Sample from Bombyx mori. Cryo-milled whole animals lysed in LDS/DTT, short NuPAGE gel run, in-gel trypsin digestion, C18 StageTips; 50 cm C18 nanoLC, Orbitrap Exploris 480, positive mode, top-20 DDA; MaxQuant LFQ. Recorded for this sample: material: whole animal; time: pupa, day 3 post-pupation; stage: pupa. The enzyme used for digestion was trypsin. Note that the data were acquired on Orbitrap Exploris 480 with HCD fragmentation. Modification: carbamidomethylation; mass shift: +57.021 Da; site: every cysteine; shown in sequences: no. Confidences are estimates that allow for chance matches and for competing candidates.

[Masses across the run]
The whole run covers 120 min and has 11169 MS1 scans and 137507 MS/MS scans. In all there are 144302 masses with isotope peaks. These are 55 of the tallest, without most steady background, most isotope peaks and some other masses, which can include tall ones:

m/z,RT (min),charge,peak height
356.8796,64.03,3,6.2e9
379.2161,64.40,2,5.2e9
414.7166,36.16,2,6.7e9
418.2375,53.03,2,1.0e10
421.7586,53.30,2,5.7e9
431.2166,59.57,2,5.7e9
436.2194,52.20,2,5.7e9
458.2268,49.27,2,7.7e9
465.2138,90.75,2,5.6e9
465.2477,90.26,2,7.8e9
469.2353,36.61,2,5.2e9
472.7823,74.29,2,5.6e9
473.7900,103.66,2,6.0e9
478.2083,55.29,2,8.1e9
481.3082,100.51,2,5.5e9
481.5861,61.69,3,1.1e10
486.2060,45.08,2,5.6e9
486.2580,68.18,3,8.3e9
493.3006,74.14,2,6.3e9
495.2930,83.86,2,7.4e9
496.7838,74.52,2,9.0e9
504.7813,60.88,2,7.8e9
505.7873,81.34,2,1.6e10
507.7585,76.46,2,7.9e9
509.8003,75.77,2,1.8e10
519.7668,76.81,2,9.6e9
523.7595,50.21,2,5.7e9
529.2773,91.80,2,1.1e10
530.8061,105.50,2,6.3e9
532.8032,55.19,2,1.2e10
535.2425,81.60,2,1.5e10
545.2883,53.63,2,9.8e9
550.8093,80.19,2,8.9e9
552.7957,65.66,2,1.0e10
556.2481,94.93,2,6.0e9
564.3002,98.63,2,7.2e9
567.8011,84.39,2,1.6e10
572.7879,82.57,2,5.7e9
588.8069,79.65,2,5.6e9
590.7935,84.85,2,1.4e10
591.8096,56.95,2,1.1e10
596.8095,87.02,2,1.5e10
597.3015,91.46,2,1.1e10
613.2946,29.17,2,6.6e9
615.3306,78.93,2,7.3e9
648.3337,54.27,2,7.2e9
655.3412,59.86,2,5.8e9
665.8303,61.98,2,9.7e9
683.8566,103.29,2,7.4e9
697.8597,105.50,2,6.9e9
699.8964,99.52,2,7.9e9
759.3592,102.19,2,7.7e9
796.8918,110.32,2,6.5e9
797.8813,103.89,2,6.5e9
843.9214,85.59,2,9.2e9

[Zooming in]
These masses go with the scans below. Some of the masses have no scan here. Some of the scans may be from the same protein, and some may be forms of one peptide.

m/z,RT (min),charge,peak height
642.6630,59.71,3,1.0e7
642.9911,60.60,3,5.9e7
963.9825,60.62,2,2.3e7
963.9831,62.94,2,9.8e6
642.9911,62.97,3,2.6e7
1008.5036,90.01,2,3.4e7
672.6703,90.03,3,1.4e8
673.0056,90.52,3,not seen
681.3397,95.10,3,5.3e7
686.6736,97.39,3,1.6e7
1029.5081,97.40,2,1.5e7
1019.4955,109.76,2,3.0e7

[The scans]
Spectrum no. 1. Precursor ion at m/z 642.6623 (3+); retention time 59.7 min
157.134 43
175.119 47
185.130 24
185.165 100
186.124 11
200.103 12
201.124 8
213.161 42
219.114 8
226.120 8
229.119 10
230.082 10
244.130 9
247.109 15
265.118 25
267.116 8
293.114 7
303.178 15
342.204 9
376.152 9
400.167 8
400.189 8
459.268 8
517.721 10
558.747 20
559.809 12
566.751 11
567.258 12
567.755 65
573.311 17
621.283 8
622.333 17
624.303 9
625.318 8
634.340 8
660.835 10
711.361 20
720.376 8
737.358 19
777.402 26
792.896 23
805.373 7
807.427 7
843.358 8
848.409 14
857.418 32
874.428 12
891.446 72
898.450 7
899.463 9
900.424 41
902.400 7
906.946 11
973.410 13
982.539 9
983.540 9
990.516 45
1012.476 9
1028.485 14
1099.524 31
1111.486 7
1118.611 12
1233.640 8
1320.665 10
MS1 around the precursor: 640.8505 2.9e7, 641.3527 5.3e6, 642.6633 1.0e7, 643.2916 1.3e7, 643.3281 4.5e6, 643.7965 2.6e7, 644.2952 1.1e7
Peptide call: IVEYTSDKVNGFNANVR
P(correct): 0.99
Annotation: y1 (175.12), a2 (185.17), int. VE-CO (201.12), b2 (213.16), int. VE (229.12), int. DK (244.13), int. YT-H2O (247.11), int. YT (265.12), int. EY (293.11), b3 (342.20), y4 (459.27), y10++ (559.81), y5 (573.31), y12++ (660.84), y13++ (711.36), y6 (720.38), y7 (777.40), y14++ (792.90), y15-H2O++ (848.41), y15++ (857.42), y8-NH3 (874.43), y8 (891.45), y16++ (906.95), y9 (990.52), y10 (1118.61), y11 (1233.64), y12 (1320.67)

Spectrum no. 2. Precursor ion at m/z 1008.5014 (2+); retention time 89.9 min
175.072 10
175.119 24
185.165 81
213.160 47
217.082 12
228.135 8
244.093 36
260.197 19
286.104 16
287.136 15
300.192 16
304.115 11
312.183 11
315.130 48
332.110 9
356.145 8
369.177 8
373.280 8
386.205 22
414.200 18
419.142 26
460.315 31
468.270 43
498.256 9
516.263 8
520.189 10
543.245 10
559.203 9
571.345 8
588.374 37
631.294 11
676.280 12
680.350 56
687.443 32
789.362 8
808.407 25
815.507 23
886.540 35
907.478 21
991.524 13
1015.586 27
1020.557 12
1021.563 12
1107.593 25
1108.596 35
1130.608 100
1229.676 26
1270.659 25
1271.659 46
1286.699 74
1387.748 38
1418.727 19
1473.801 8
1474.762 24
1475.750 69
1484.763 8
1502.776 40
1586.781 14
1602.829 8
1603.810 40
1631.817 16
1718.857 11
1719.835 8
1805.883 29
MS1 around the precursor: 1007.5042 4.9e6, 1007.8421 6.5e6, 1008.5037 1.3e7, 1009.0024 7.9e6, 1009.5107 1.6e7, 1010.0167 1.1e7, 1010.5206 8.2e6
Peptide call: AGDAVQGFYSLVQPDGVHR
P(correct): 0.99
Annotation: y1 (175.12), b3 (244.09), a4 (287.14), int. SLV (300.19), y2 (312.18), b4 (315.13), int. PDGV (369.18), a5 (386.21), b5 (414.20), y4 (468.27), y6 (680.35), y7 (808.41), y8 (907.48), y9 (1020.56), y9 13C (1021.56), y10 (1107.59), y11 (1270.66), y13 (1474.76)

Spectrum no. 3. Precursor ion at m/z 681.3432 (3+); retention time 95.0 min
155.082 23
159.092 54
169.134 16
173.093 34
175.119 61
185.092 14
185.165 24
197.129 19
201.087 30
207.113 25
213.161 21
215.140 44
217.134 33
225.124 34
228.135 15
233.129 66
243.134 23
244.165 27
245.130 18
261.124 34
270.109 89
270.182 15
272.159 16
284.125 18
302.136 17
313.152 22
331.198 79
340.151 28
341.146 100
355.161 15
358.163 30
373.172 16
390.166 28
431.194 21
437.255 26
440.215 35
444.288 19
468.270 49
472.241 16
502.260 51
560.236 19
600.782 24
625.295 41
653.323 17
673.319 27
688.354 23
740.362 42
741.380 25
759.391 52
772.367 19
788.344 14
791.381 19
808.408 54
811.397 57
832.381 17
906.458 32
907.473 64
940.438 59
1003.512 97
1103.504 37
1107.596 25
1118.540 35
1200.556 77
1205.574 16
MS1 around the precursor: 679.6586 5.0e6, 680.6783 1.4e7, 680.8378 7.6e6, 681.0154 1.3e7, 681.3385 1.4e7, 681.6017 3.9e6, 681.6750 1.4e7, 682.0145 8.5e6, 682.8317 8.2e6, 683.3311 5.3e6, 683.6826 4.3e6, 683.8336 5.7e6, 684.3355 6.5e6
Relative to scan 2, this peptide measures about 26.02 Da heavier. The peaks in common include scan 2's y1, y4, y7, y8 and y10. Shifted by that mass: scan 2's b3 to 270.11, b4 to 341.15, b5 to 440.22.
Peptide call: [Delta:H(2)C(2)]-AGDAVQGFYSLVQPDGVHR
P(correct): 0.90
Annotation: b2 (155.08), y1 (175.12), b3 (270.11), a4 (313.15), b4 (341.15), b5 (440.22), y4 (468.27), b7 (625.30), b8 (772.37), y7-NH3 (791.38), y7 (808.41), y8 (907.47), y10 (1107.60)

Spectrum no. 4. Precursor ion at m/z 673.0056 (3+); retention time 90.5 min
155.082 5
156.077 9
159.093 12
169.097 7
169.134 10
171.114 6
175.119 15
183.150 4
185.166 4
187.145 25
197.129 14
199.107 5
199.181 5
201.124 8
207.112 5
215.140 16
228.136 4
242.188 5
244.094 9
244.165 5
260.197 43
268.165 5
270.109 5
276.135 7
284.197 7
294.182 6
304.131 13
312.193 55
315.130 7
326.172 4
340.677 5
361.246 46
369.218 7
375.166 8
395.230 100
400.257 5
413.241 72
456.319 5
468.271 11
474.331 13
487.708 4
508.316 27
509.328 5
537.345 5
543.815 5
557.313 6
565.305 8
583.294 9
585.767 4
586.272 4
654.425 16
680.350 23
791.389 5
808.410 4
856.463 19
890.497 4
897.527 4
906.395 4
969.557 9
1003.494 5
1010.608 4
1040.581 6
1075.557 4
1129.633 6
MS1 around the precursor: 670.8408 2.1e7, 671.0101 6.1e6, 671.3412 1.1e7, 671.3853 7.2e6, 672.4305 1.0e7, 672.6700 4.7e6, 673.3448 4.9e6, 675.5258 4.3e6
Peptide call: AGDAVQGFYSLVQPDGVHR with an M+1 precursor
P(correct): 0.90
Annotation: y1 (175.12), b3 (244.09), b4 (315.13), y6++ (340.68), y4 (468.27), y5 (583.29), y6 (680.35), y7-NH3 (791.39), y7 (808.41)

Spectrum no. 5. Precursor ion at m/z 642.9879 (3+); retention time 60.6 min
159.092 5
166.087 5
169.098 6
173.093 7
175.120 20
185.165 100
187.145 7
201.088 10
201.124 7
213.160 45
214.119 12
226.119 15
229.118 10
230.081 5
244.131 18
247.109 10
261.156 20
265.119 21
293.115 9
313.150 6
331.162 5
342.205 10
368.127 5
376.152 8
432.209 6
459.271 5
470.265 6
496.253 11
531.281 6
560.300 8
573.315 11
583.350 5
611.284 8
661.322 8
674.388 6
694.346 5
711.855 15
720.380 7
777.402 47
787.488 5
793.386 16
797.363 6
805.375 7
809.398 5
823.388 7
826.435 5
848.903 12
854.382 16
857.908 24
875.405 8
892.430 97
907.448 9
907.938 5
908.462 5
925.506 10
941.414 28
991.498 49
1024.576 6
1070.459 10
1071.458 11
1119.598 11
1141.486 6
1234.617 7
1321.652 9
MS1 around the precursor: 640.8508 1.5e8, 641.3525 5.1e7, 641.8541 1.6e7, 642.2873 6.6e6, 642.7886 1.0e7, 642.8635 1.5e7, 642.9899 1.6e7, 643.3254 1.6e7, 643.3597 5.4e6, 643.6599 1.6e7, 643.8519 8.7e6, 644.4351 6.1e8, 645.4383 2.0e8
Against scan 1, this peptide measures about 0.98 Da heavier. Recurring here: scan 1's b2, b3, y1, y4, y5, y6 and y7. Shifted by that mass, divided by the ion's charge: that scan's y8 to 892.43, y9 to 991.50, y10 to 1119.60, y10++ to 560.30, y11 to 1234.62.
Peptide call: IVEYTSDKVN[Deamidated]GFNANVR
P(correct): 0.99
Annotation: y1 (175.12), a2 (185.17), int. VE-CO (201.12), b2 (213.16), int. NV (214.12), int. VE (229.12), int. DK (244.13), int. YT-H2O (247.11), int. YT (265.12), int. EY (293.12), int. SDK-H2O (313.15), int. SDK (331.16), b3 (342.21), int. TSDK (432.21), y4 (459.27), y9++ (496.25), y10++ (560.30), y5 (573.32), y13++ (711.86), y6 (720.38), y7 (777.40), y14++ (793.39), y15-H2O++ (848.90), y15++ (857.91), y8-NH3 (875.41), y8 (892.43), y16++ (907.45), y9 (991.50), y10 (1119.60), y11 (1234.62), y12 (1321.65)

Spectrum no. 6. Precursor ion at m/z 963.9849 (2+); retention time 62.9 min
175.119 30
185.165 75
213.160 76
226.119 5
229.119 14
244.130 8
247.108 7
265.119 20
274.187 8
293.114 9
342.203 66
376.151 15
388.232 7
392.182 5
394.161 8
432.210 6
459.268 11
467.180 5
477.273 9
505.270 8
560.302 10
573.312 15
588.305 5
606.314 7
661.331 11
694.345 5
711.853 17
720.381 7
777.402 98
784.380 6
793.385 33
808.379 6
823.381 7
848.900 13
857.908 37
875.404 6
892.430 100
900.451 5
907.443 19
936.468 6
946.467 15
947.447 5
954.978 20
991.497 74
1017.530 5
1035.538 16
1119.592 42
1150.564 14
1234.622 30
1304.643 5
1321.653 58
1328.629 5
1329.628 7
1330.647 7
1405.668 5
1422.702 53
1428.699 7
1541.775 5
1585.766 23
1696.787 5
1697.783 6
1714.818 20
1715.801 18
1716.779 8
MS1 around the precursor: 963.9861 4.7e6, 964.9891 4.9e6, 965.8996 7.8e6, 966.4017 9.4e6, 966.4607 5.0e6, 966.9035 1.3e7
Same neutral mass as scan 5, at another charge, but 2 min later. Recurring here: scan 5's y10, y10++, y11, y12, y13++, y14++, y15++ and y16++.
Peptide call: IVEYTSDKVN[Deamidated]GFNANVR
P(correct): 0.99
Annotation: y1 (175.12), a2 (185.17), b2 (213.16), int. VE (229.12), int. DK (244.13), int. YT-H2O (247.11), int. YT (265.12), y2 (274.19), int. EY (293.11), b3 (342.20), int. EYT-H2O (376.15), y3 (388.23), int. VEY (392.18), int. EYT (394.16), int. TSDK (432.21), y4 (459.27), int. YTSD (467.18), a4 (477.27), b4 (505.27), y10++ (560.30), y5 (573.31), b5-H2O (588.31), b5 (606.31), y12++ (661.33), y13++ (711.85), y6 (720.38), y7 (777.40), y14-H2O++ (784.38), y14++ (793.39), b7 (808.38), y15-H2O++ (848.90), y15++ (857.91), y8-NH3 (875.40), y8 (892.43), y16++ (907.44), b8 (936.47), precursor-H2O++ (954.98), y9 (991.50), b9-H2O (1017.53), b9 (1035.54), y10 (1119.59), b10 (1150.56), y11 (1234.62), y12 (1321.65), y13-NH3 (1405.67), y13 (1422.70), y14 (1585.77), y15-H2O (1696.79), y15-NH3 (1697.78), y15 (1714.82)

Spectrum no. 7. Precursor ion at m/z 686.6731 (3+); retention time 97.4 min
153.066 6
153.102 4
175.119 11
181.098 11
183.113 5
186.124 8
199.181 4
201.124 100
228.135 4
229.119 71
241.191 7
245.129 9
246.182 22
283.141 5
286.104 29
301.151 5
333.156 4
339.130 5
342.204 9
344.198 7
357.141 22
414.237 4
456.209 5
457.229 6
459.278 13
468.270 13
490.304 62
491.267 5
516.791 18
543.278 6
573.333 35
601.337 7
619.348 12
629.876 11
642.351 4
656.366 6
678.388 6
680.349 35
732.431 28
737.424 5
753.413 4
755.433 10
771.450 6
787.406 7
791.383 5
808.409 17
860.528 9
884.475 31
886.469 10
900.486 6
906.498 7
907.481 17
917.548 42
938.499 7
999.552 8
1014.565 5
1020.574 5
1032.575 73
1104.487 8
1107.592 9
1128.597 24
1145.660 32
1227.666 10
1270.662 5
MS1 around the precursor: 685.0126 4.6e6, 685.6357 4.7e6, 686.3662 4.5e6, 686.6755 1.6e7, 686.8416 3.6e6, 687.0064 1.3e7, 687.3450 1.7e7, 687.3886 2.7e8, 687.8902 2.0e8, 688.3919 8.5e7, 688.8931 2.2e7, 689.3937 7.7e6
Relative to scan 2, the neutral mass is about 42.01 Da heavier. Shared peaks include scan 2's y1, y4, y6, y7, y8, y9, y10 and y11. Moved by the same mass: scan 2's b3 to 286.10, b4 to 357.14, b5 to 456.21.
Peptide call: [Acetyl]-AGDAVQGFYSLVQPDGVHR
P(correct): 0.80
Lower-ranked matches: anything else, probability 0.20
Annotation: b2-H2O (153.07), y1 (175.12), b3 (286.10), b4-H2O (339.13), b4 (357.14), b5 (456.21), y4 (468.27), y6 (680.35), y7-NH3 (791.38), y7 (808.41), y8 (907.48), y9 (1020.57), y10 (1107.59), y11 (1270.66)

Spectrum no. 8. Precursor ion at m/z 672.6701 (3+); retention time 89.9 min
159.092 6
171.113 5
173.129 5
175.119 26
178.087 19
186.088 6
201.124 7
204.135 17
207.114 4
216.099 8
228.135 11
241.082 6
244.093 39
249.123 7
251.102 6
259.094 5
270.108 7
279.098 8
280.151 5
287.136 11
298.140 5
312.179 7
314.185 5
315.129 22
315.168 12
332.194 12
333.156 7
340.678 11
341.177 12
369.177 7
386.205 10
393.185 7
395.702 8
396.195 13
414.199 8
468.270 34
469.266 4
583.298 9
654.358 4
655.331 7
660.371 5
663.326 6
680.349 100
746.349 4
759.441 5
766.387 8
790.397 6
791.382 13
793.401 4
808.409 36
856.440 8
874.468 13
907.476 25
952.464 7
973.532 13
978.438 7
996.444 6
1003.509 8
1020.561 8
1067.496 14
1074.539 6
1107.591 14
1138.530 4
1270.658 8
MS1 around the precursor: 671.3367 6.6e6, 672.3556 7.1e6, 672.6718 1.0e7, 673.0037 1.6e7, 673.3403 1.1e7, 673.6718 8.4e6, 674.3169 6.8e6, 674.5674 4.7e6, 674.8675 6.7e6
The same neutral mass as scan 2, in a different charge state and at about the same time. The peaks in common include that scan's y2, y4, y6, y7, y8, y9, y10 and y11.
Peptide call: AGDAVQGFYSLVQPDGVHR
P(correct): 0.99
Annotation: int. AV (171.11), int. SL-CO (173.13), y1 (175.12), int. QG (186.09), int. SL (201.12), a3 (216.10), int. VQ (228.14), b3 (244.09), int. YS (251.10), int. PDG (270.11), a4 (287.14), y2 (312.18), b4 (315.13), int. QGF (333.16), y6++ (340.68), int. PDGV (369.18), a5 (386.21), y7-H2O++ (395.70), b5 (414.20), y4 (468.27), y5 (583.30), y6-NH3 (663.33), y6 (680.35), b8 (746.35), y7-H2O (790.40), y7-NH3 (791.38), y14-NH3++ (793.40), y7 (808.41), y8 (907.48), b10-H2O (978.44), b10 (996.44), y9 (1020.56), y10 (1107.59), y11 (1270.66)

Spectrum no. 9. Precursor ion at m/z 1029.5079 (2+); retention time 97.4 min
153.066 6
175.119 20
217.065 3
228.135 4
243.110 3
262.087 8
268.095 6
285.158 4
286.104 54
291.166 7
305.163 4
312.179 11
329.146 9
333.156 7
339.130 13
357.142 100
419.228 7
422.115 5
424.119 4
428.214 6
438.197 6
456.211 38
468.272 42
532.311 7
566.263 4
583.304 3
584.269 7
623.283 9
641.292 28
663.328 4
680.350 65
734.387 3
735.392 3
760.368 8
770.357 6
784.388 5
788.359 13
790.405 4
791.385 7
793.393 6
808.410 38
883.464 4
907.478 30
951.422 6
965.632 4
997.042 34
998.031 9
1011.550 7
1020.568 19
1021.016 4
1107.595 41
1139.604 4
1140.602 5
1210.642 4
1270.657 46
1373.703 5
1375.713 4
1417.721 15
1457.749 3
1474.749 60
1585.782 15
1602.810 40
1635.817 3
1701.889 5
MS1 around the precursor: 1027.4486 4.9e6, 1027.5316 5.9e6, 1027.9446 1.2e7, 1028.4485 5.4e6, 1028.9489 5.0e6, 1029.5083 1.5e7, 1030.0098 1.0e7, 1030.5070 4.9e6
Against scan 8, this peptide measures about 42.01 Da heavier. The peaks in common include that scan's y2, y4, y6, y7, y8, y9, y10 and y11. Moved by the same mass: that scan's b3 to 286.10, b4 to 357.14, b5 to 456.21, b8 to 788.36.
Peptide call: [Acetyl]-AGDAVQGFYSLVQPDGVHR
P(correct): 0.80
Lower-ranked matches: anything else, probability 0.20
Annotation: b2-H2O (153.07), y1 (175.12), int. VQ (228.14), b3-H2O (268.10), int. VQG (285.16), b3 (286.10), y2 (312.18), a4 (329.15), int. QGF (333.16), b4-H2O (339.13), b4 (357.14), a5 (428.21), b5-H2O (438.20), b5 (456.21), y4 (468.27), b6-H2O (566.26), b6 (584.27), b7-H2O (623.28), b7 (641.29), y6-NH3 (663.33), y6 (680.35), a8 (760.37), b8 (788.36), y7-H2O (790.41), y7-NH3 (791.39), y14-NH3++ (793.39), y7 (808.41), y8 (907.48), b9 (951.42), y9 (1020.57), y10 (1107.60), y11 (1270.66), y12 (1417.72), y13 (1474.75), y14-NH3 (1585.78), y14 (1602.81), y15 (1701.89)

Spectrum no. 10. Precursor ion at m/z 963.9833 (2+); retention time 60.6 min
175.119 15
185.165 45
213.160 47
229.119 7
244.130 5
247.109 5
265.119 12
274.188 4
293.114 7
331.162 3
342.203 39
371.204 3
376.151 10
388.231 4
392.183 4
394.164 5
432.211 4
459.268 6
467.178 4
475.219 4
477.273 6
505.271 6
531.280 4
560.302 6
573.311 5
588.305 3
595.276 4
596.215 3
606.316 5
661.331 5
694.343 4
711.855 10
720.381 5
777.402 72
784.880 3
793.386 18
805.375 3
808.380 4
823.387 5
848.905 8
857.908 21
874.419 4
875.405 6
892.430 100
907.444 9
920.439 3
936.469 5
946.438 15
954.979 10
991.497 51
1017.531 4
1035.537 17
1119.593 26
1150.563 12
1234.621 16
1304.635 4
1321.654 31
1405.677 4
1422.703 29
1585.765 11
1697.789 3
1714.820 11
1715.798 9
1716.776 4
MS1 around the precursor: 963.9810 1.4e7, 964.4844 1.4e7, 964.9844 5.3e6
The same precursor as scan 6, but 2 min earlier. Recurring here: scan 6's y12++, y13, y13++, y14, y14++, y15, y15++ and y16++.
Peptide call: IVEYTSDKVN[Deamidated]GFNANVR
P(correct): 0.99
Annotation: y1 (175.12), a2 (185.17), b2 (213.16), int. VE (229.12), int. DK (244.13), int. YT-H2O (247.11), int. YT (265.12), y2 (274.19), int. EY (293.11), int. SDK (331.16), b3 (342.20), y3-NH3 (371.20), int. EYT-H2O (376.15), y3 (388.23), int. VEY (392.18), int. EYT (394.16), int. TSDK (432.21), y4 (459.27), int. YTSD (467.18), a4 (477.27), b4 (505.27), y10++ (560.30), y5 (573.31), b5-H2O (588.31), b5 (606.32), y12++ (661.33), y13++ (711.86), y6 (720.38), y7 (777.40), y14-NH3++ (784.88), y14++ (793.39), b7 (808.38), y15-H2O++ (848.91), y15++ (857.91), y8-NH3 (875.41), y8 (892.43), y16++ (907.44), b8 (936.47), precursor-H2O++ (954.98), y9 (991.50), b9-H2O (1017.53), b9 (1035.54), y10 (1119.59), b10 (1150.56), y11 (1234.62), y12-NH3 (1304.64), y12 (1321.65), y13-NH3 (1405.68), y13 (1422.70), y14 (1585.77), y15-NH3 (1697.79), y15 (1714.82)

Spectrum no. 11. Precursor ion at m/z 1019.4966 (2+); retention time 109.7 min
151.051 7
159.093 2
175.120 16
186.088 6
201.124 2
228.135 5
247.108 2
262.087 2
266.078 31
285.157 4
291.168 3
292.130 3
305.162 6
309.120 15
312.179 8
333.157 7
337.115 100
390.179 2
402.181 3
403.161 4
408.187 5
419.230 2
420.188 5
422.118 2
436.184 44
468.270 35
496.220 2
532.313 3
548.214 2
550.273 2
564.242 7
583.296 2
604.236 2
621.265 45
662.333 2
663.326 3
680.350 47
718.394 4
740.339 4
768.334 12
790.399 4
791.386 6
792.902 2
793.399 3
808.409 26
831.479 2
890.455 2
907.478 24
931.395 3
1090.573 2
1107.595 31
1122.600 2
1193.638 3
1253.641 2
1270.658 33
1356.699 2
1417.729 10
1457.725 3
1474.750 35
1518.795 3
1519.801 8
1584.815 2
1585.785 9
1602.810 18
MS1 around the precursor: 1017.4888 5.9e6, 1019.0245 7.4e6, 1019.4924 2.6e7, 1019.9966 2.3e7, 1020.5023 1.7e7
Against scan 8, this peptide measures about 21.99 Da heavier. Recurring here: scan 8's y2, y4, y5, y6, y7, y8, y10 and y11. Moved by the same mass: that scan's b3 to 266.08, b4 to 337.12, b5 to 436.18, b8 to 768.33.
Peptide call: AGDAVQGFYSLVQPDGVHR + a sodium ion in place of a proton (+21.982 Da) (site open)
P(correct): 0.90
Annotation: y1 (175.12), int. QG (186.09), int. SL (201.12), int. VQ (228.14), b3 (266.08), int. VQG (285.16), a4 (309.12), y2 (312.18), int. QGF (333.16), b4 (337.12), a5 (408.19), b5 (436.18), y4 (468.27), int. QGFY (496.22), b6 (564.24), y5 (583.30), b7-NH3 (604.24), b7 (621.27), y6-NH3 (663.33), y6 (680.35), a8 (740.34), b8 (768.33), y7-H2O (790.40), y7-NH3 (791.39), y14-H2O++ (792.90), y14-NH3++ (793.40), y7 (808.41), y8-NH3 (890.46), y8 (907.48), b9 (931.40), y10-NH3 (1090.57), y10 (1107.60), y11-NH3 (1253.64), y11 (1270.66), y12 (1417.73), y13-NH3 (1457.73), y13 (1474.75), y14-NH3 (1585.79), y14 (1602.81)

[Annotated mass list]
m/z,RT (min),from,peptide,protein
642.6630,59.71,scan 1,IVEYTSDKVNGFNANVR,BmorCPR75
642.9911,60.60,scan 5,IVEYTSDKVN[Deamidated]GFNANVR,BmorCPR75
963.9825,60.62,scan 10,IVEYTSDKVN[Deamidated]GFNANVR,BmorCPR75
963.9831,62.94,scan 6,IVEYTSDKVN[Deamidated]GFNANVR,BmorCPR75
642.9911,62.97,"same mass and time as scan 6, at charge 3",IVEYTSDKVN[Deamidated]GFNANVR,BmorCPR75
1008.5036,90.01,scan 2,AGDAVQGFYSLVQPDGVHR,BmorCPR75
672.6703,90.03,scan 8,AGDAVQGFYSLVQPDGVHR,BmorCPR75
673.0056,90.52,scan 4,AGDAVQGFYSLVQPDGVHR with an M+1 precursor,BmorCPR75
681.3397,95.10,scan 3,[Delta:H(2)C(2)]-AGDAVQGFYSLVQPDGVHR,BmorCPR75
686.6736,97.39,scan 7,[Acetyl]-AGDAVQGFYSLVQPDGVHR (uncertain),"BmorCPR75, if the peptide is right"
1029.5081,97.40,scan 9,[Acetyl]-AGDAVQGFYSLVQPDGVHR (uncertain),"BmorCPR75, if the peptide is right"
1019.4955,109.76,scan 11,"AGDAVQGFYSLVQPDGVHR plus a sodium ion in place of a proton (+21.982 Da), site not determined",BmorCPR75

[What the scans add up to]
- Scans 1, 2, 3, 4, 5, 6, 8, 10 and 11: 2 peptides of Putative cuticle protein (BmorCPR75, C0H6R7). These scans cover residues 54-89 of its 173 residues. Scans 7 and 9 may belong here too.